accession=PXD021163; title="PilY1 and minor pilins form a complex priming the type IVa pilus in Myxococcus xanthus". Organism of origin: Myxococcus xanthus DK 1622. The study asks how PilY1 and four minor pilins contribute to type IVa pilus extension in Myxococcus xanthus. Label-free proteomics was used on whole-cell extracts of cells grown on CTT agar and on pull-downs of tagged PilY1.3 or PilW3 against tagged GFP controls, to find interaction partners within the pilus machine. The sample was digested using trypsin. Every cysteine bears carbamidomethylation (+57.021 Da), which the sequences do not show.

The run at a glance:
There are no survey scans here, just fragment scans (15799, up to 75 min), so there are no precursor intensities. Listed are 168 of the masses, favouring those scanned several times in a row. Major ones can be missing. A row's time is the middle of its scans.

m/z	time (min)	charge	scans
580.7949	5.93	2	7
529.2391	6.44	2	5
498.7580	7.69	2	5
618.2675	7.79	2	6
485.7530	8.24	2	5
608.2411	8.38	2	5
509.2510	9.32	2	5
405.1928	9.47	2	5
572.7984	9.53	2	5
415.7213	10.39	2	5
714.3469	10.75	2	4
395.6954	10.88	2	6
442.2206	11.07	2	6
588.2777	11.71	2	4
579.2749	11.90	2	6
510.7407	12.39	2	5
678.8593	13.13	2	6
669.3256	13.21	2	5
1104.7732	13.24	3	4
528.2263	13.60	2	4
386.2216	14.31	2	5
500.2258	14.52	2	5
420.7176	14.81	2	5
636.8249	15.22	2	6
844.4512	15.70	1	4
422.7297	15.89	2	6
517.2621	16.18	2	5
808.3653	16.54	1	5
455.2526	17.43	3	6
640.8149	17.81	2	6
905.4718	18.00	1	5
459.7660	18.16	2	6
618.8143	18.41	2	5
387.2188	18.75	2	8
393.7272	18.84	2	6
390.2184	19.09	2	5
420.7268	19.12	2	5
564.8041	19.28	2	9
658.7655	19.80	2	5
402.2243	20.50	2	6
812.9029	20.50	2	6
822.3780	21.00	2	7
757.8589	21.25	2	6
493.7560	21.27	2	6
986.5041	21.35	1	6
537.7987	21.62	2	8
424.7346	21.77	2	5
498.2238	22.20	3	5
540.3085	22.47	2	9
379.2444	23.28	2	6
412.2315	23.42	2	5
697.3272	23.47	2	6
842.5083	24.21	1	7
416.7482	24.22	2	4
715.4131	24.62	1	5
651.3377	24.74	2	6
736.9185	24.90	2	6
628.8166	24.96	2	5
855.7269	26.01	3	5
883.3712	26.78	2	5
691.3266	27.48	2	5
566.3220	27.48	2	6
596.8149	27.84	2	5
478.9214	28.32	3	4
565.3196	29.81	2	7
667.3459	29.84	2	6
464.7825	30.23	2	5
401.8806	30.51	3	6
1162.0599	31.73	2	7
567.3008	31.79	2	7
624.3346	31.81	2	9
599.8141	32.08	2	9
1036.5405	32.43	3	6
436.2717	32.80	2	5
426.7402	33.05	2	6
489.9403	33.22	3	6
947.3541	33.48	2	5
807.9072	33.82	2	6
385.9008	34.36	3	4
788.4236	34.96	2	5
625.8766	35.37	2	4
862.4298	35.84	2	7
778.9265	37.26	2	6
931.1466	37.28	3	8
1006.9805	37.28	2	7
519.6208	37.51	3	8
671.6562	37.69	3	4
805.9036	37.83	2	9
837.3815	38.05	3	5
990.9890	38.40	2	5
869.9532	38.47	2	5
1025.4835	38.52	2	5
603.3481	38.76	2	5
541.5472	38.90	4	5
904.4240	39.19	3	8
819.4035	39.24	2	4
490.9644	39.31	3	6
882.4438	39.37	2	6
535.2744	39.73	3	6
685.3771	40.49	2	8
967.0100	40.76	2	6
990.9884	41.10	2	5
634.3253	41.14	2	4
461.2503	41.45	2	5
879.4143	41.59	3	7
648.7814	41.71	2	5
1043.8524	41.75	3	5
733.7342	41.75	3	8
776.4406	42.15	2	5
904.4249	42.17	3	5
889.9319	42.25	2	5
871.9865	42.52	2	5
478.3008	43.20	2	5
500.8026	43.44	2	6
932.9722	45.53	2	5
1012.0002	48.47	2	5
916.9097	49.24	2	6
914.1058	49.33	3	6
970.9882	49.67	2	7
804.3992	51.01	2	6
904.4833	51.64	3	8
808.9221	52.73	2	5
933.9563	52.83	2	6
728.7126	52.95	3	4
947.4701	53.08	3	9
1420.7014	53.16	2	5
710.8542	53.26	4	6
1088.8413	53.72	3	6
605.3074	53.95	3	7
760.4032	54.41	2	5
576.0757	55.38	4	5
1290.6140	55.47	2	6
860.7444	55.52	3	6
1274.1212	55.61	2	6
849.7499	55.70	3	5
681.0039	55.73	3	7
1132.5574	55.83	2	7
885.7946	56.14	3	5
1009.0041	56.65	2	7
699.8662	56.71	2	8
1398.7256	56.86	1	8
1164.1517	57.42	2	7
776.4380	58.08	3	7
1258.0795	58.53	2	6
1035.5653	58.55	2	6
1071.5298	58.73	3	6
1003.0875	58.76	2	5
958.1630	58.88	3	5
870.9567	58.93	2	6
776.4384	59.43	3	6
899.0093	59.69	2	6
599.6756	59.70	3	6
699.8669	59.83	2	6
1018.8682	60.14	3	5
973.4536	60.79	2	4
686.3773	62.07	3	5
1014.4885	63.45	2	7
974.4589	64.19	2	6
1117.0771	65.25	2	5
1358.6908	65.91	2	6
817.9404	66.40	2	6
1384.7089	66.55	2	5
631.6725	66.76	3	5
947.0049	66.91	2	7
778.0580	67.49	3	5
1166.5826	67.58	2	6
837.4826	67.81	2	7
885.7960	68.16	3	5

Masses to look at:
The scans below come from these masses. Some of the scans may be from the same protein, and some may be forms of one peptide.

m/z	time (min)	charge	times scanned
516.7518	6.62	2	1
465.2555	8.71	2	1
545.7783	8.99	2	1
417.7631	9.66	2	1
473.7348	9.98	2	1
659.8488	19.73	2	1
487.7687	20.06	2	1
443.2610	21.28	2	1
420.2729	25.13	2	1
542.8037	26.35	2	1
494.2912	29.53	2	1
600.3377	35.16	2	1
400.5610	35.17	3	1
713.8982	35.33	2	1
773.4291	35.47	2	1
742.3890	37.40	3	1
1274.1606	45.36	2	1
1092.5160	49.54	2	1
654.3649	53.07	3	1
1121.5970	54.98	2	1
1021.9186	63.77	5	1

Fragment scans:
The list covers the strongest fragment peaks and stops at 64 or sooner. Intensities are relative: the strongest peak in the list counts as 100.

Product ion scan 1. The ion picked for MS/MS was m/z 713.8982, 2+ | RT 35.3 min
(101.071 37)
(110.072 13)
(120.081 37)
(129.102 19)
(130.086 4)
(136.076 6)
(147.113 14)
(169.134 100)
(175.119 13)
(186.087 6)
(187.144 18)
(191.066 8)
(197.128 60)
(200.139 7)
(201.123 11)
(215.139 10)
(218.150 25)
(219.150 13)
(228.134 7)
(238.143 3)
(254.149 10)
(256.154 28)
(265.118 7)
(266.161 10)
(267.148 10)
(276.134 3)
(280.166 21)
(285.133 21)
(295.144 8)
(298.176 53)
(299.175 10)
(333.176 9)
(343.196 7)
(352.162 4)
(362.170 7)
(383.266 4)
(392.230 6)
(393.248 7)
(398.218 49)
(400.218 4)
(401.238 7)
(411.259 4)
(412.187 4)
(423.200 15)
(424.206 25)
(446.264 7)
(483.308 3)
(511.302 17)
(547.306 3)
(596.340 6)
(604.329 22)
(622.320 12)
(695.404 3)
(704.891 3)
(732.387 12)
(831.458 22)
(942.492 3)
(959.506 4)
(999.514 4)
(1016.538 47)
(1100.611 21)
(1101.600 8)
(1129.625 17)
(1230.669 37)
ID: PVTLGQVQGTLDAK - secure, 99%
Protein: Alpha-2-macroglobulin (MXAN_2417, Q1D9N6)
Fragment annotation: 169.134 is a2 | 197.128 is b2 | 298.176 is b3 | 1016.538 is y10 | 101.071 is imm(Q) | 1230.669 is y12 | 218.150 is y2 | 604.329 is y6 | 831.458 is y8 | 280.166 is b3-18 | 129.102 is y1-18 | 187.144 is internal TL-28 | 1129.625 is y11 | 147.113 is y1 | 732.387 is y7 | 201.123 is y2-17 | 215.139 is internal TL | 333.176 is y3 | 228.134 is internal QV | 200.139 is y2-18 | 393.248 is b4-18 | 446.264 is y4 | 186.087 is internal GQ | 596.340 is b6 | 130.086 is y1-17 | 383.266 is a4 | 411.259 is b4 | 999.514 is y10-17 | 400.218 is internal TLGQ | 959.506 is y9 | 695.404 is b7 | 704.891 is parent-18^2 | 547.306 is y5 | 942.492 is y9-17

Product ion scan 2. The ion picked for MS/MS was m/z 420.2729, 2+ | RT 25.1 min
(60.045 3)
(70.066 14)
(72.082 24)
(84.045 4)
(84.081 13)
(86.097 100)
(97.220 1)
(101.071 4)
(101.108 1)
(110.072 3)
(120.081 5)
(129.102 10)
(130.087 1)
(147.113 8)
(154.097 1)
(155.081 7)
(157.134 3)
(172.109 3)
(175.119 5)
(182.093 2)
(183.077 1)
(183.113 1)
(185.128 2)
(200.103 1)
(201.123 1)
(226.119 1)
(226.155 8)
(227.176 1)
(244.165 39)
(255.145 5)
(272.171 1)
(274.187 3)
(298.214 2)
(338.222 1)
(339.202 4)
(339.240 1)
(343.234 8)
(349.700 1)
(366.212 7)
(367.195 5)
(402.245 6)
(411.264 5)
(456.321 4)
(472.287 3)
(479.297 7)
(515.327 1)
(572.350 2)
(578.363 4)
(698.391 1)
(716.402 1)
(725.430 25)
ID: QAALIVPK - secure, 99%
Protein: Peptidase, M50A (S2P protease) subfamily (MXAN_2557, Q1D997)
Fragment annotation: 86.097 is imm(L/I) | 244.165 is y2 | 72.082 is imm(V) | 70.066 is imm(P) | 84.081 is imm(K-17) | 129.102 is y1-18 | 147.113 is y1 | 226.155 is y2-18 | 343.234 is y3 | 479.297 is b5-18 | 366.212 is b4-18 | 411.264 is parent-18^2 | 367.195 is b4-17 | 456.321 is y4 | 84.045 is imm(Q-17) | 578.363 is b6-18 | 101.071 is a1 | 157.134 is internal AL-28 | 172.109 is a2 | 182.093 is b2-18 | 298.214 is internal ALI | 185.128 is internal AL | 200.103 is b2 | 130.087 is y1-17 | 101.108 is imm(K) | 227.176 is internal LI | 183.077 is b2-17

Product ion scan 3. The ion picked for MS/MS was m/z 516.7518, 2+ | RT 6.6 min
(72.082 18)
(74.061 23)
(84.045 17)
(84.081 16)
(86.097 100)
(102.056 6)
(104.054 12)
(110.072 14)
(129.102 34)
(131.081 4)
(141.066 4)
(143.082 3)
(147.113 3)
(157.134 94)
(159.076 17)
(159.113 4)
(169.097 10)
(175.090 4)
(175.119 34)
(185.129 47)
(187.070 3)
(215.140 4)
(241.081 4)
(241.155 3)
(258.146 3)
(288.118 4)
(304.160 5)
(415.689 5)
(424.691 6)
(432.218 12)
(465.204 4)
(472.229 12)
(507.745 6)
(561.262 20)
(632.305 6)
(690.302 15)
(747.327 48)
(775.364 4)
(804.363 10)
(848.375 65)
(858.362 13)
ID: ALTGEEQER - secure, 99%
Protein: Alpha-2-macroglobulin (MXAN_2417, Q1D9N6)
Fragment annotation: 86.097 is imm(L/I) | 157.134 is a2 | 848.375 is y7 | 747.327 is y6 | 185.129 is b2 | 175.119 is y1 | 74.061 is imm(T) | 561.262 is y4 | 84.045 is imm(E-18) | 159.076 is internal TG | 690.302 is y5 | 432.218 is y3 | 472.229 is y8-18^2 | 102.056 is imm(E) | 507.745 is parent-18^2 | 424.691 is y7^2 | 415.689 is y7-18^2 | 304.160 is y2 | 141.066 is internal TG-18 | 131.081 is internal TG-28 | 288.118 is internal TGE | 215.140 is internal LT | 187.070 is internal GE

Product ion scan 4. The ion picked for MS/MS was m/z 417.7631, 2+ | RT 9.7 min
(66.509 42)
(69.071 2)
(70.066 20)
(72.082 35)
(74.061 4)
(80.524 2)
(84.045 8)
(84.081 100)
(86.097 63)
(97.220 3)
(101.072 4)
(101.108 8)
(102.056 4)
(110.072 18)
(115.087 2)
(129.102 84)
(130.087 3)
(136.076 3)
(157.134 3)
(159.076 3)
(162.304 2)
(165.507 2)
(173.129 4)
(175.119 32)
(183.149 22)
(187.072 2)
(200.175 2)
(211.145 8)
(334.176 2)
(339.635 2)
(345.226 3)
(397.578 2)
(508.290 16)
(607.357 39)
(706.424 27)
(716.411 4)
ID: KVVYAVR - secure, 99%
Protein: Alpha-2-macroglobulin (MXAN_2417, Q1D9N6)
Fragment annotation: 84.081 is imm(K-17) | 607.357 is y5 | 72.082 is imm(V) | 175.119 is y1 | 706.424 is y6 | 508.290 is y4 | 101.108 is a1 | 211.145 is b2-17 | 345.226 is y3 | 136.076 is imm(Y) | 334.176 is internal VYA | 200.175 is a2

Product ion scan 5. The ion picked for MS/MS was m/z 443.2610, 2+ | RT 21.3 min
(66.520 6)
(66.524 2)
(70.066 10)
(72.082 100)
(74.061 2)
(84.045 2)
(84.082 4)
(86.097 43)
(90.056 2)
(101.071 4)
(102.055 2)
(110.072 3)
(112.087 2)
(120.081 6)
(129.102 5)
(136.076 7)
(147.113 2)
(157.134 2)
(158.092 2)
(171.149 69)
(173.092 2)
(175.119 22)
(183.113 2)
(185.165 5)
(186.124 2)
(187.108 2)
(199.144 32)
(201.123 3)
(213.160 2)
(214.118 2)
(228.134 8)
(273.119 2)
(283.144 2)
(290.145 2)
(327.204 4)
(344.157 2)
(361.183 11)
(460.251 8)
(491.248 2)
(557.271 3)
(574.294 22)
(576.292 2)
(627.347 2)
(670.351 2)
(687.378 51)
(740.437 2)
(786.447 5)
ID: VVLNVADR - secure, 99%
Protein: Alpha-2-macroglobulin (MXAN_2417, Q1D9N6)
Fragment annotation: 72.082 is imm(V) | 171.149 is a2 | 687.378 is y6 | 86.097 is imm(L/I) | 199.144 is b2 | 574.294 is y5 | 175.119 is y1 | 361.183 is y3 | 228.134 is internal LN | 460.251 is y4 | 185.165 is internal VL-28 | 786.447 is y7 | 327.204 is internal VLN | 557.271 is y5-17 | 158.092 is y1-17 | 213.160 is internal VL | 290.145 is y2 | 214.118 is internal NV | 344.157 is y3-17 | 112.087 is imm(R-17) | 273.119 is y2-17 | 186.124 is internal NV-28 | 670.351 is y6-17

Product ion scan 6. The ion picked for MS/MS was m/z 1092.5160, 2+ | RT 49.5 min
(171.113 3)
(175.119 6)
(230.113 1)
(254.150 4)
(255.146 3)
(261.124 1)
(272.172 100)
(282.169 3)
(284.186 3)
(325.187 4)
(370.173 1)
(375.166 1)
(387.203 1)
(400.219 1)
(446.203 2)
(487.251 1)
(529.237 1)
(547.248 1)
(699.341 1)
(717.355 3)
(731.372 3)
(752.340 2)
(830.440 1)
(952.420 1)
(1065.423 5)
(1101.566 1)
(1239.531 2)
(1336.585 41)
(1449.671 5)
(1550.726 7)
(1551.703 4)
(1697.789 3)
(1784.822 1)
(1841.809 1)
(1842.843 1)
ID: AVTAGSFTLPSAEAEAMYDPR - secure, 99%
Protein: Alpha-2-macroglobulin (MXAN_2417, Q1D9N6)
Fragment annotation: 272.172 is y2 | 1336.585 is y12 | 1550.726 is y14 | 175.119 is y1 | 1449.671 is y13 | 254.150 is b3-18 | 325.187 is b4-18 | 1697.789 is y15 | 717.355 is b8-18 | 171.113 is b2 | 255.146 is y2-17 | 1239.531 is y11 | 752.340 is y6 | 830.440 is b9-18 | 952.420 is y8 | 400.219 is b5 | 487.251 is b6 | 1784.822 is y16 | 230.113 is internal TAG | 370.173 is y3-17 | 387.203 is y3

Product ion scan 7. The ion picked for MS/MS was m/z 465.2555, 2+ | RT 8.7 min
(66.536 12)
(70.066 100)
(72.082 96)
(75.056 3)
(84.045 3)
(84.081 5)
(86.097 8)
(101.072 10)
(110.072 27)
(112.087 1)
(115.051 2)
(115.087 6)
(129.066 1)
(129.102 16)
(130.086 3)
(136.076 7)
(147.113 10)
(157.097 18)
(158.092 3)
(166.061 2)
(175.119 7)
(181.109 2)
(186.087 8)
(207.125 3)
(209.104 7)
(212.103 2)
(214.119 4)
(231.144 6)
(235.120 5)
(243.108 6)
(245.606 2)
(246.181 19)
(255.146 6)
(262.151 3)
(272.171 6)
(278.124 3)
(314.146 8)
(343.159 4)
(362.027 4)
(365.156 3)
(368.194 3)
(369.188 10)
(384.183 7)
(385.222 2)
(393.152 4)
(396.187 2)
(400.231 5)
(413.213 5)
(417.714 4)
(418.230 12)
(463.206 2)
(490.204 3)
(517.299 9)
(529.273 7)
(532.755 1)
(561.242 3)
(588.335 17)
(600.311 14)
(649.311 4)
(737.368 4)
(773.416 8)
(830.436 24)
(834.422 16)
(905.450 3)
ID: VGGQAVGDVK - secure, 99%
Protein: Alpha-2-macroglobulin (MXAN_2417, Q1D9N6)
Fragment annotation: 72.082 is imm(V) | 830.436 is y9 | 246.181 is y2 | 157.097 is b2 | 588.335 is y6 | 129.102 is a2 | 418.230 is y4 | 147.113 is y1 | 101.072 is imm(Q) | 517.299 is y5 | 773.416 is y8 | 314.146 is internal GGQA | 243.108 is internal GGQ | 84.081 is imm(K-17) | 413.213 is b5 | 343.159 is internal AVGD | 214.119 is b3 | 84.045 is imm(Q-17) | 130.086 is y1-17 | 396.187 is b5-17 | 385.222 is a5

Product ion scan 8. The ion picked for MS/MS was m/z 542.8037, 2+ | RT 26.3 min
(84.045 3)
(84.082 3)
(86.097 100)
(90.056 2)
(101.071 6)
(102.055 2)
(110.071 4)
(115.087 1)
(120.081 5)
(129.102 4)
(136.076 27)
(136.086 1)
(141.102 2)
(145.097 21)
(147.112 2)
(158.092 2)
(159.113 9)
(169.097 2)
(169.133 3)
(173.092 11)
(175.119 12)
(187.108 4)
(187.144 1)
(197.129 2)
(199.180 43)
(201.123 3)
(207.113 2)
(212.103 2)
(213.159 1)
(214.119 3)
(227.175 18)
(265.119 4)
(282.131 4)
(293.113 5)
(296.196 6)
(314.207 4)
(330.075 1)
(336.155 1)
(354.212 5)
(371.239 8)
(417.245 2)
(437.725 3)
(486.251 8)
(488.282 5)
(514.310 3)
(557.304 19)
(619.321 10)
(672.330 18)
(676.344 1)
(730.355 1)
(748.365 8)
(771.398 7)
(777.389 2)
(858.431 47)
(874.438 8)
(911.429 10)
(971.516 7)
ID: ILSVDGEPVR - secure, 99%
Protein: Peptidase, M50A (S2P protease) subfamily (MXAN_2557, Q1D997)
Fragment annotation: 86.097 is imm(L/I) | 858.431 is y8 | 199.180 is a2 | 557.304 is y5 | 227.175 is b2 | 672.330 is y6 | 175.119 is y1 | 159.113 is internal SV-28 | 371.239 is y3 | 771.398 is y7 | 971.516 is y9 | 296.196 is b3-18 | 354.212 is y3-17 | 314.207 is b3 | 187.108 is internal SV | 201.123 is internal LS | 169.133 is internal PV-28 | 84.045 is imm(E-18) | 102.055 is imm(E) | 197.129 is internal PV | 169.097 is internal SV-18 | 158.092 is y1-17
Likely interfering peptide: TAYEMALER [z=2] - 173.092 is b2 | 336.155 is b3 | 417.245 is y3 | 488.282 is y4 | 619.321 is y5 | 748.365 is y6 | 911.429 is y7

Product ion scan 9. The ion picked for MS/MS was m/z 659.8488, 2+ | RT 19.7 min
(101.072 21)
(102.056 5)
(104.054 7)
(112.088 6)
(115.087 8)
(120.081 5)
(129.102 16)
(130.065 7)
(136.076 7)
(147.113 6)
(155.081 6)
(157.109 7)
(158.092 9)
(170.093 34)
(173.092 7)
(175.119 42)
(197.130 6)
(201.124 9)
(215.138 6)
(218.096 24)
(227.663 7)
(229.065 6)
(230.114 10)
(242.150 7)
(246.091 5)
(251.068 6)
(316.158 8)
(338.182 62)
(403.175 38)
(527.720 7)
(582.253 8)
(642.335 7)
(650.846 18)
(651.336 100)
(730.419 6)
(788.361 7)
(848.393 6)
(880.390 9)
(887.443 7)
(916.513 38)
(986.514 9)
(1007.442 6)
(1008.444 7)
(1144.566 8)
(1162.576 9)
ID: RMDSVAAGVVTGR - secure, 99%
Protein: Peptidase, M50A (S2P protease) subfamily (MXAN_2557, Q1D997)
Fragment annotation: 651.336 is parent-17^2 | 175.119 is y1 | 916.513 is y10 | 403.175 is b3 | 650.846 is parent-18^2 | 158.092 is y1-17 | 201.124 is internal VT | 1162.576 is y12 | 986.514 is b10 | 316.158 is y3-17 | 1144.566 is b12 | 104.054 is imm(M) | 157.109 is y1-18 | 788.361 is b8 | 887.443 is b9 | 242.150 is internal VAA | 112.088 is imm(R-17) | 730.419 is y8

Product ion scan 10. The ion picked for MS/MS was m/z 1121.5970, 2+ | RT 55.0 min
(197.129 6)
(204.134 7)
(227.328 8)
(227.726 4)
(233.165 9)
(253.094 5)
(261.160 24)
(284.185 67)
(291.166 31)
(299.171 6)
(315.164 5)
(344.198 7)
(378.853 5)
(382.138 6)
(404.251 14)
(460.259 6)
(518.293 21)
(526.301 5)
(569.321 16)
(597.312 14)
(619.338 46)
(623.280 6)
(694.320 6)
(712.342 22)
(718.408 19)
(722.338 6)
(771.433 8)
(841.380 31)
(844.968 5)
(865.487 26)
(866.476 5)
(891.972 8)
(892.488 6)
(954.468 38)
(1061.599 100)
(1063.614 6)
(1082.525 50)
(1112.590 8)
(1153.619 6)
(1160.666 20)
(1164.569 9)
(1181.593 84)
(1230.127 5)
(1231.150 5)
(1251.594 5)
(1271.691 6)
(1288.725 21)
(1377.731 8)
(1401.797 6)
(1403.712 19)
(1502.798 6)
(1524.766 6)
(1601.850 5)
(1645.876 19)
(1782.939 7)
ID: FLAQHDEIQVPVFVTNLSGK - secure, 99%
Protein: Alpha-2-macroglobulin (MXAN_2417, Q1D9N6)
Fragment annotation: 1061.599 is y10 | 1181.593 is b10 | 1082.525 is b9 | 619.338 is y6 | 954.468 is b8 | 291.166 is y3 | 841.380 is b7 | 261.160 is b2 | 712.342 is b6 | 1288.725 is y12 | 518.293 is y5 | 1160.666 is y11 | 1645.876 is y15 | 718.408 is y7 | 569.321 is a5 | 597.312 is b5 | 404.251 is y4 | 1164.569 is b10-17 | 233.165 is a2 | 1112.590 is parent-18^2 | 891.972 is y16^2 | 1782.939 is y16 | 204.134 is y2 | 344.198 is internal PVF | 1401.797 is y13 | 460.259 is b4 | 197.129 is internal VP | 382.138 is internal HDE | 1271.691 is y12-17 | 253.094 is internal HD | 315.164 is internal VTN

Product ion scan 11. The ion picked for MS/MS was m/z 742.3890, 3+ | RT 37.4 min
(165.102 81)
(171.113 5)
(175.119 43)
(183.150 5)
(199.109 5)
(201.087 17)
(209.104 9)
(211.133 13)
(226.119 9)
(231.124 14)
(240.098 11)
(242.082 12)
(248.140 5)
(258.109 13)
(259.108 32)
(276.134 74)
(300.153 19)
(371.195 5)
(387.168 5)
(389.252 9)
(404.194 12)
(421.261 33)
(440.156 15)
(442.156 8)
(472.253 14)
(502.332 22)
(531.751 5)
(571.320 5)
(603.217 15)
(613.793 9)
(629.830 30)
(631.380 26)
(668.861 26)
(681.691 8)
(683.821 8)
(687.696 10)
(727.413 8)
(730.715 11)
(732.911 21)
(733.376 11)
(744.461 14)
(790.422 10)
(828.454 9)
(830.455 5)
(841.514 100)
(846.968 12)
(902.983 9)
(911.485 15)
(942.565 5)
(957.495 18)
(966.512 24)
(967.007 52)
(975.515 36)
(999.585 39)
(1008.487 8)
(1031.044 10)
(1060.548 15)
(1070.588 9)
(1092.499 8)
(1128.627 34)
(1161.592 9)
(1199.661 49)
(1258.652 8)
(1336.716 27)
ID: FQQELDKHAEGTPLELTLR - secure, 99%
Protein: Peptidase, M50A (S2P protease) subfamily (MXAN_2557, Q1D997)
Fragment annotation: 841.514 is y7 | 276.134 is b2 | 967.007 is y17-17^2 | 1199.661 is y11 | 175.119 is y1 | 999.585 is y9 | 975.515 is y17^2 | 1128.627 is y10 | 421.261 is y7^2 | 259.108 is b2-17 | 1336.716 is y12 | 668.861 is y12^2 | 631.380 is y5 | 966.512 is y17-18^2 | 502.332 is y4 | 732.911 is y13^2 | 201.087 is internal AE | 911.485 is y16^2 | 744.461 is y6 | 258.109 is internal QE | 846.968 is y15^2 | 404.194 is b3 | 240.098 is internal QE-18 | 790.422 is y14^2 | 1031.044 is y18-17^2 | 389.252 is y3 | 902.983 is y16-17^2 | 209.104 is internal HA | 613.793 is b10^2 | 683.821 is b12-18^2 | 1008.487 is b8-18 | 942.565 is y8 | 199.109 is internal TP | 171.113 is internal TP-28 | 248.140 is a2 | 371.195 is internal QEL | 387.168 is b3-17

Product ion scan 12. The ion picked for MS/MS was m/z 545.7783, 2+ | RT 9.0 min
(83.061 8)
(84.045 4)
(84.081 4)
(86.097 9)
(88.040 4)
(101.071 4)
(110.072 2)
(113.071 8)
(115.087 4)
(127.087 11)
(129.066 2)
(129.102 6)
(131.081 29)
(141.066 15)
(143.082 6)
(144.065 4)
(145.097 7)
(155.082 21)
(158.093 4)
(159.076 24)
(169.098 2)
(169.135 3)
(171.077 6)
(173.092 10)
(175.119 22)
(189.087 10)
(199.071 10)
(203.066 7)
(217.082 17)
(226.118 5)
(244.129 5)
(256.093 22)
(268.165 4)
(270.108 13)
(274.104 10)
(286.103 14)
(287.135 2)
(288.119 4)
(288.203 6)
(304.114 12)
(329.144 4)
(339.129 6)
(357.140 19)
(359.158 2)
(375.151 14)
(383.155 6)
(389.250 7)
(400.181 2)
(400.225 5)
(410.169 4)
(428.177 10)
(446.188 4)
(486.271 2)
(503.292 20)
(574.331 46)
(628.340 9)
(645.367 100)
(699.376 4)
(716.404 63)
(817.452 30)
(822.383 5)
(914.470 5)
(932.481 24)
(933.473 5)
ID: DTGTNVSLAGR - favoured, 80%
Fragment annotation: 716.404 is y7 | 817.452 is y8 | 256.093 is b3-18 | 175.119 is y1 | 503.292 is y5 | 357.140 is b4-18 | 217.082 is b2 | 375.151 is b4 | 274.104 is b3 | 189.087 is a2 | 199.071 is b2-18 | 86.097 is imm(L/I) | 400.225 is y8-18^2 | 699.376 is y7-17 | 158.093 is y1-17 | 88.040 is a1 | 486.271 is y5-17

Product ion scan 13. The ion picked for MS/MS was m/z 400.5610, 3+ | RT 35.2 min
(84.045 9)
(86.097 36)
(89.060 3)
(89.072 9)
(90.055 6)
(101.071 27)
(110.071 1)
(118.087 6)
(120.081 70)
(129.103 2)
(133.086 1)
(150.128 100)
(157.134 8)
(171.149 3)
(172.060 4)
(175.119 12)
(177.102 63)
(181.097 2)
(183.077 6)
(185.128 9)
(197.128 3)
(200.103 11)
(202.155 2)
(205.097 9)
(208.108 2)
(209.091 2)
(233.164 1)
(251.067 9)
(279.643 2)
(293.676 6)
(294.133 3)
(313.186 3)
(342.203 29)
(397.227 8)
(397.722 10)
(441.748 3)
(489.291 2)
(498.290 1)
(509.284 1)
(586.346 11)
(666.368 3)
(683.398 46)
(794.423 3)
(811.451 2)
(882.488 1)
ID: GFLAQPPWKR - secure, 99%
Protein: Peptidase, M50A (S2P protease) subfamily (MXAN_2557, Q1D997)
Fragment annotation: 120.081 is imm(F) | 177.102 is a2 | 683.398 is y5 | 86.097 is imm(L/I) | 342.203 is y5^2 | 101.071 is imm(Q) | 175.119 is y1 | 586.346 is y4 | 200.103 is internal AQ | 397.722 is y6-17^2 | 205.097 is b2 | 84.045 is imm(Q-17) | 185.128 is internal LA | 157.134 is internal LA-28 | 293.676 is y4^2 | 441.748 is y7^2 | 666.368 is y5-17 | 313.186 is internal LAQ | 794.423 is y6-17 | 489.291 is y3 | 811.451 is y6 | 509.284 is internal PPWK | 498.290 is y8^2 | 882.488 is y7

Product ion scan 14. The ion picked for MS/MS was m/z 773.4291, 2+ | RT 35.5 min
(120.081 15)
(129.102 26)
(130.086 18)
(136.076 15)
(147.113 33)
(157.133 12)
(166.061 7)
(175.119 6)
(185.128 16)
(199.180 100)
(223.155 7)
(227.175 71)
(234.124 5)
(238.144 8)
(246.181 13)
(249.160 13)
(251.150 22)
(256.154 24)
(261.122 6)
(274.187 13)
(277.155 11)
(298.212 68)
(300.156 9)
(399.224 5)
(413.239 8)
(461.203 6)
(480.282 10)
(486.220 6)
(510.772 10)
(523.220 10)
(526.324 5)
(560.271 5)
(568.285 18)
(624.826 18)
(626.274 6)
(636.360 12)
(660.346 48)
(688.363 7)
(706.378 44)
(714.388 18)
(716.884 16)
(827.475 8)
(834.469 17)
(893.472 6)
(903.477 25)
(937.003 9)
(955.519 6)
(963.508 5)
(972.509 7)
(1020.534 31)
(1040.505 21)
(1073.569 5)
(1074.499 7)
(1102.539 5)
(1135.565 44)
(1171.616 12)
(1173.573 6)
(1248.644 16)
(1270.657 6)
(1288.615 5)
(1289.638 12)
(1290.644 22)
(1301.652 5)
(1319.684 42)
ID: IIALDGEKPESFVK - secure, 99%
Protein: Peptidase, M50A (S2P protease) subfamily (MXAN_2557, Q1D997)
Fragment annotation: 199.180 is a2 | 227.175 is b2 | 298.212 is b3 | 660.346 is y12^2 | 1135.565 is y10 | 706.378 is y6 | 1319.684 is y12 | 147.113 is y1 | 1020.534 is y9 | 129.102 is y1-18 | 130.086 is y1-17 | 568.285 is y10^2 | 624.826 is y11^2 | 834.469 is y7 | 1248.644 is y11 | 716.884 is y13^2 | 185.128 is internal IA | 120.081 is imm(F) | 246.181 is y2 | 157.133 is internal IA-28 | 510.772 is y9^2 | 480.282 is y4 | 300.156 is internal ALD | 413.239 is internal IALD | 688.363 is y6-18 | 461.203 is internal PESF | 526.324 is b5 | 560.271 is internal PESFV | 963.508 is y8

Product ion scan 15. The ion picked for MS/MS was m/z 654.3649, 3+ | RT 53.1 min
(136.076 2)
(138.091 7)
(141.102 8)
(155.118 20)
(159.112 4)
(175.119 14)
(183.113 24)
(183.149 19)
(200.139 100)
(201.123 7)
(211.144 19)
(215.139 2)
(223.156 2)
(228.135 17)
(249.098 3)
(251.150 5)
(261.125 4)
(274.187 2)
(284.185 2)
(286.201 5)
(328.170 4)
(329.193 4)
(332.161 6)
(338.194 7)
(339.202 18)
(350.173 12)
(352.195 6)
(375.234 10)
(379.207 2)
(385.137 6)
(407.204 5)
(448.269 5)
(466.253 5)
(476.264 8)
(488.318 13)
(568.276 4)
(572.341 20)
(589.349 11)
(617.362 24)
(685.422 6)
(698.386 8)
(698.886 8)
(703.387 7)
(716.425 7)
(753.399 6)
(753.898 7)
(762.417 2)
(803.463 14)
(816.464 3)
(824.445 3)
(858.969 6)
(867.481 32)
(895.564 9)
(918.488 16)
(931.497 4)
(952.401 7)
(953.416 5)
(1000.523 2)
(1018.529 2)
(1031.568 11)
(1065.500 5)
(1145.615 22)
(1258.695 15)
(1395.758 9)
ID: NLPLQHLNLDSVELTVR - secure, 99%
Protein: Alpha-2-macroglobulin (MXAN_2417, Q1D9N6)
Fragment annotation: 200.139 is a2 | 867.481 is y15^2 | 183.113 is internal TV-18 | 617.362 is y5 | 1145.615 is y10 | 211.144 is internal LP | 183.149 is internal LP-28 | 339.202 is internal PLQ | 228.135 is b2 | 918.488 is y8 | 1258.695 is y11 | 175.119 is y1 | 803.463 is y7 | 488.318 is y4 | 1031.568 is y9 | 589.349 is internal PLQHL | 375.234 is y3 | 1395.758 is y12 | 476.264 is internal PLQH | 698.886 is y12^2 M+1 | 698.386 is y12^2 | 201.123 is internal TV | 753.898 is y13-17^2 | 703.387 is b6 | 716.425 is y6 | 753.399 is y13-18^2 | 858.969 is y15-17^2 | 352.195 is b6^2 | 251.150 is internal HL | 816.464 is b7 | 215.139 is internal LT | 762.417 is y13^2 | 274.187 is y2 | 223.156 is internal HL-28 | 379.207 is internal LQH

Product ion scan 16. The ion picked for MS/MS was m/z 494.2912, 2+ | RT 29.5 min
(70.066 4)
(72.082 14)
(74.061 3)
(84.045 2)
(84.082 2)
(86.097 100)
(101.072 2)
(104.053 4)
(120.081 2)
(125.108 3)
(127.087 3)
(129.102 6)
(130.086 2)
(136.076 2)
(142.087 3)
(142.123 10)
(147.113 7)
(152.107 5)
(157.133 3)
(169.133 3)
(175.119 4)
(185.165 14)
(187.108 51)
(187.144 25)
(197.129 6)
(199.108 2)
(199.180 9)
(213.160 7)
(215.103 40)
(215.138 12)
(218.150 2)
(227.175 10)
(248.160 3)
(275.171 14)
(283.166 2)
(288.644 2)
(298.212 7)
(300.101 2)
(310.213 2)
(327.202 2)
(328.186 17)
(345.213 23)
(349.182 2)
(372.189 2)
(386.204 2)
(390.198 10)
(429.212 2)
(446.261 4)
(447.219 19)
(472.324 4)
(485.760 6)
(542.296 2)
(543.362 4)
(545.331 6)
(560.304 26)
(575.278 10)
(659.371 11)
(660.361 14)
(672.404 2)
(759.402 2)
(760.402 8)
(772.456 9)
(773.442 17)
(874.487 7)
ID: LTLDVTPTK - secure, 99%
Protein: Peptidase, M50A (S2P protease) subfamily (MXAN_2557, Q1D997)
Fragment annotation: 86.097 is imm(L/I) | 187.144 is a2 | 345.213 is y3 | 773.442 is y7 | 328.186 is y3-17 | 660.361 is y6 | 72.082 is imm(V) | 215.138 is b2 | 147.113 is y1 | 874.487 is y8 | 129.102 is y1-18 | 197.129 is b2-18 | 545.331 is y5 | 446.261 is y4 | 70.066 is imm(P) | 248.160 is y2 | 74.061 is imm(T) | 84.082 is imm(K-17) | 199.108 is internal TP | 130.086 is y1-17 | 310.213 is b3-18 | 327.202 is y3-18
Likely interfering peptide: DVLVIGDGAK [z=2] - 215.103 is b2 | 218.150 is y2 | 275.171 is y3 | 390.198 is y4 | 447.219 is y5 | 560.304 is y6 | 659.371 is y7 | 772.456 is y8

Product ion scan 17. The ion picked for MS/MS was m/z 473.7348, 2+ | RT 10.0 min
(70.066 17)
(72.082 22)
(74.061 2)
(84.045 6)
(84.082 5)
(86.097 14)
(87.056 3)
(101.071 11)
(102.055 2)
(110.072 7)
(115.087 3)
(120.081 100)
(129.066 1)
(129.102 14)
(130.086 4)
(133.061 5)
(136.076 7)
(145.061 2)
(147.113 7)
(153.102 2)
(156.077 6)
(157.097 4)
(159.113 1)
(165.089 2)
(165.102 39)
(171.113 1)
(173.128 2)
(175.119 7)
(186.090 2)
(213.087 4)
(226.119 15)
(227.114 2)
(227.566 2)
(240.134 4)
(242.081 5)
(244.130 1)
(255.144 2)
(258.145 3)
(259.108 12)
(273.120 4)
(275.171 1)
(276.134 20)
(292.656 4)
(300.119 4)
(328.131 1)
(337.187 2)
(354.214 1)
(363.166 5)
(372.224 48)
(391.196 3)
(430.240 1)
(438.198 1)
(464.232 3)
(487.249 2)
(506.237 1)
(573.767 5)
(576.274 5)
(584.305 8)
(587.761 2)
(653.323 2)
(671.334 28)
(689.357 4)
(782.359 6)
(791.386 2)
ID: FQSPDPQK - secure, 99%
Protein: Alpha-2-macroglobulin (MXAN_2417, Q1D9N6)
Fragment annotation: 120.081 is imm(F) | 372.224 is y3 | 671.334 is y6 | 276.134 is b2 | 70.066 is imm(P) | 226.119 is internal PQ | 129.102 is y1-18 | 259.108 is b2-17 | 101.071 is imm(Q) | 584.305 is y5 | 147.113 is y1 | 84.045 is imm(Q-17) | 363.166 is b3 | 84.082 is imm(K-17) | 292.656 is y5^2 | 130.086 is y1-17 | 213.087 is internal PD | 300.119 is internal SPD | 391.196 is y7-18^2 | 258.145 is y2-17 | 653.323 is y6-18 | 487.249 is y4 | 354.214 is y3-18 | 275.171 is y2 | 438.198 is internal PDPQ | 244.130 is y4^2

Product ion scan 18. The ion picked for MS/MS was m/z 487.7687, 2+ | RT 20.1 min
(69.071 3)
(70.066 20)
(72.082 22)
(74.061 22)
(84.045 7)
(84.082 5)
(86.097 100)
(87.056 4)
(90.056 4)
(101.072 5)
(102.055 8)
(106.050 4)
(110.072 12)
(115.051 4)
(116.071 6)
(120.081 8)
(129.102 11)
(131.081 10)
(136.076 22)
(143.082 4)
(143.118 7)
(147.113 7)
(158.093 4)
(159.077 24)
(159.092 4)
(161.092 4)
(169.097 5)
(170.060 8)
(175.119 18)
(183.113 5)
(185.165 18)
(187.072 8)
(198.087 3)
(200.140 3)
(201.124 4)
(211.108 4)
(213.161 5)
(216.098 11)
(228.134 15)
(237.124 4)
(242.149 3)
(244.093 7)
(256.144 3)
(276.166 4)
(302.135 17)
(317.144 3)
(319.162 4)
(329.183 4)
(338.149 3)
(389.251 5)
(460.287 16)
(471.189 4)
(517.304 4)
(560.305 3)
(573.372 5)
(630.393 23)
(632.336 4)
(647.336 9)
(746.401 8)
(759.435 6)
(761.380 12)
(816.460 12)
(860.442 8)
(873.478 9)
ID: TGGEGLALTR - secure, 99%
Protein: Alpha-2-macroglobulin (MXAN_2417, Q1D9N6)
Fragment annotation: 86.097 is imm(L/I) | 159.077 is b2 | 630.393 is y6 | 74.061 is a1 | 175.119 is y1 | 460.287 is y4 | 816.460 is y8 | 216.098 is b3 | 131.081 is a2 | 873.478 is y9 | 187.072 is internal GE | 102.055 is imm(E) | 244.093 is internal GGE | 84.045 is imm(E-18) | 759.435 is y7 | 573.372 is y5 | 389.251 is y3 | 158.093 is y1-17 | 87.056 is internal GG-28 | 276.166 is y2 | 115.051 is internal GG | 198.087 is b3-18 | 242.149 is internal GLA
Likely interfering peptide: INVSLQGDK [z=2] - 147.113 is y1 | 228.134 is b2 | 319.162 is y3 | 560.305 is y5 | 647.336 is y6 | 746.401 is y7 | 860.442 is y8

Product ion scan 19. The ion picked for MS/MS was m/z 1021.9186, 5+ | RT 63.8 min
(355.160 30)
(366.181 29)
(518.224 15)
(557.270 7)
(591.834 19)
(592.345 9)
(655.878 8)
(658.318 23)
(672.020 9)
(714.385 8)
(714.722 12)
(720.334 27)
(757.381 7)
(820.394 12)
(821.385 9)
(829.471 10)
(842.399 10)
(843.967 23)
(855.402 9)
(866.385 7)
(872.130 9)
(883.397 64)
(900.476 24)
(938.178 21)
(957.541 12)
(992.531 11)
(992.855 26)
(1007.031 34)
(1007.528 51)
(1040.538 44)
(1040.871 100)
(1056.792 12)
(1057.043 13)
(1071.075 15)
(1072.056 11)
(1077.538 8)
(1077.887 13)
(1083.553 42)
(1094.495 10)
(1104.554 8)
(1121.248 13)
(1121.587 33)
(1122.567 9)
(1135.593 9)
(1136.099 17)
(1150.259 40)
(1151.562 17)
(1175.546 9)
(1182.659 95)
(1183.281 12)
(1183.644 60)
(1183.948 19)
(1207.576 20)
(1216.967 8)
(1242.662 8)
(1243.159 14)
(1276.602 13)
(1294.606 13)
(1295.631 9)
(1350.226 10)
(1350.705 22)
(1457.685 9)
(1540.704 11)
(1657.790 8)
ID: none found

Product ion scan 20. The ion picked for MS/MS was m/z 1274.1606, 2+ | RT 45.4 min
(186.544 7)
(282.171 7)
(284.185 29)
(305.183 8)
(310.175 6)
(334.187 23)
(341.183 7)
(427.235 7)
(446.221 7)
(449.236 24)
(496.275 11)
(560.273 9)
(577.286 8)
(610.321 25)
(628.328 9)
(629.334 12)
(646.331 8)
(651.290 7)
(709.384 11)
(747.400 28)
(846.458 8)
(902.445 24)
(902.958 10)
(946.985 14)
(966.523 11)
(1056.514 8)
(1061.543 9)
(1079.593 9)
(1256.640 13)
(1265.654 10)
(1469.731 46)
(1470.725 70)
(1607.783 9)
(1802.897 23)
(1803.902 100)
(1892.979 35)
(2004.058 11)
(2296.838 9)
ID: STLGSVTVPVHPEAYYVGLQGSTGK - probable, 90%
Protein: Alpha-2-macroglobulin (MXAN_2417, Q1D9N6)
Fragment annotation: 1470.725 is y14 M+1 | 1469.731 is y14 | 747.400 is y8 | 449.236 is y5 | 334.187 is internal PVH | 1802.897 is y17 | 1265.654 is parent-17^2 | 560.273 is y6-17 | 628.328 is b7-18 | 646.331 is b7 | 577.286 is y6 | 305.183 is y3 | 846.458 is y9 | 341.183 is b4-18 | 446.221 is b5

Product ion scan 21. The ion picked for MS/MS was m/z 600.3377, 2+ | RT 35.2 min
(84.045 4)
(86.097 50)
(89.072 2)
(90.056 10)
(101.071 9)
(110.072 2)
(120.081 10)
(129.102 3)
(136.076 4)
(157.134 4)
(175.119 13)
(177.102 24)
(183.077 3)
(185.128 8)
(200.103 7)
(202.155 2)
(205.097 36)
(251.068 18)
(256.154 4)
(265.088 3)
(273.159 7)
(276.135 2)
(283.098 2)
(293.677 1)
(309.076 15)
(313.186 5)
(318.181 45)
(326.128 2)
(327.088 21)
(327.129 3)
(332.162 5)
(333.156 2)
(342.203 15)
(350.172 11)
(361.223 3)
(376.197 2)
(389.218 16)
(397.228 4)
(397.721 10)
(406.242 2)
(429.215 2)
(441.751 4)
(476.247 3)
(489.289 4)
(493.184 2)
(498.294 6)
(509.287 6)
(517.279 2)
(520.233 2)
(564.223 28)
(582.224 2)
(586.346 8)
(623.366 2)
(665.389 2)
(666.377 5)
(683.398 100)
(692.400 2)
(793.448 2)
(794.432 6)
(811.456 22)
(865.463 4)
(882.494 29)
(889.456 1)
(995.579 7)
Same neutral mass as scan 13, at another charge and at about the same time. Recurring here: scan 13's y3, y4, y5, y5^2, y6, y7, y7^2 and y8^2.
ID: GFLAQPPWKR - secure, 99%
Protein: Peptidase, M50A (S2P protease) subfamily (MXAN_2557, Q1D997)
Fragment annotation: 683.398 is y5 | 86.097 is imm(L/I) | 318.181 is b3 | 205.097 is b2 | 882.494 is y7 | 177.102 is a2 | 811.456 is y6 | 389.218 is b4 | 342.203 is y5^2 | 175.119 is y1 | 120.081 is imm(F) | 397.721 is y6-17^2 | 101.071 is imm(Q) | 586.346 is y4 | 185.128 is internal LA | 995.579 is y8 | 200.103 is internal AQ | 509.287 is internal PPWK | 498.294 is y8^2 | 794.432 is y6-17 | 666.377 is y5-17 | 313.186 is internal LAQ | 84.045 is imm(Q-17) | 489.289 is y3 | 865.463 is y7-17 | 441.751 is y7^2 | 157.134 is internal LA-28 | 361.223 is a4 | 517.279 is b5

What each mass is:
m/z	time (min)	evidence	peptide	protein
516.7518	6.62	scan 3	ALTGEEQER	Alpha-2-macroglobulin (Q1D9N6)
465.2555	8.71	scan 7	VGGQAVGDVK	Alpha-2-macroglobulin (Q1D9N6)
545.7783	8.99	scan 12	DTGTNVSLAGR (uncertain)	-
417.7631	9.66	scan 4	KVVYAVR	Alpha-2-macroglobulin (Q1D9N6)
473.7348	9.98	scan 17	FQSPDPQK	Alpha-2-macroglobulin (Q1D9N6)
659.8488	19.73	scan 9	RMDSVAAGVVTGR	Peptidase, M50A (S2P protease) subfamily (Q1D997)
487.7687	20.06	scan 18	TGGEGLALTR	Alpha-2-macroglobulin (Q1D9N6)
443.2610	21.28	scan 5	VVLNVADR	Alpha-2-macroglobulin (Q1D9N6)
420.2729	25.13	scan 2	QAALIVPK	Peptidase, M50A (S2P protease) subfamily (Q1D997)
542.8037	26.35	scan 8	ILSVDGEPVR	Peptidase, M50A (S2P protease) subfamily (Q1D997)
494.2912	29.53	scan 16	LTLDVTPTK	Peptidase, M50A (S2P protease) subfamily (Q1D997)
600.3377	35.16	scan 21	GFLAQPPWKR	Peptidase, M50A (S2P protease) subfamily (Q1D997)
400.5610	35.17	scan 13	GFLAQPPWKR	Peptidase, M50A (S2P protease) subfamily (Q1D997)
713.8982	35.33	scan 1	PVTLGQVQGTLDAK	Alpha-2-macroglobulin (Q1D9N6)
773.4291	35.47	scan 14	IIALDGEKPESFVK	Peptidase, M50A (S2P protease) subfamily (Q1D997)
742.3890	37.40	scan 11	FQQELDKHAEGTPLELTLR	Peptidase, M50A (S2P protease) subfamily (Q1D997)
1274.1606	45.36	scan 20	STLGSVTVPVHPEAYYVGLQGSTGK	Alpha-2-macroglobulin (Q1D9N6)
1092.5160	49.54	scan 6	AVTAGSFTLPSAEAEAMYDPR	Alpha-2-macroglobulin (Q1D9N6)
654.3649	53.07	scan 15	NLPLQHLNLDSVELTVR	Alpha-2-macroglobulin (Q1D9N6)
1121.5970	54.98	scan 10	FLAQHDEIQVPVFVTNLSGK	Alpha-2-macroglobulin (Q1D9N6)
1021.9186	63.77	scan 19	unassigned	-

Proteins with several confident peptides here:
- Scans 1, 3, 4, 5, 6, 7, 10, 15, 17, 18 and 20: 11 peptides of Alpha-2-macroglobulin (MXAN_2417, Q1D9N6). These scans cover residues 216-225, 421-437, 707-714, 800-813, 849-873, 1149-1156, 1267-1286, 1580-1588, 1759-1768 and 1865-1892 of its 1913 residues.
- Scans 2, 8, 9, 11, 13, 14, 16 and 21: 7 peptides of Peptidase, M50A (S2P protease) subfamily (MXAN_2557, Q1D997). These scans cover residues 97-106, 160-169, 197-205, 264-295, 344-357 and 435-442 of its 555 residues.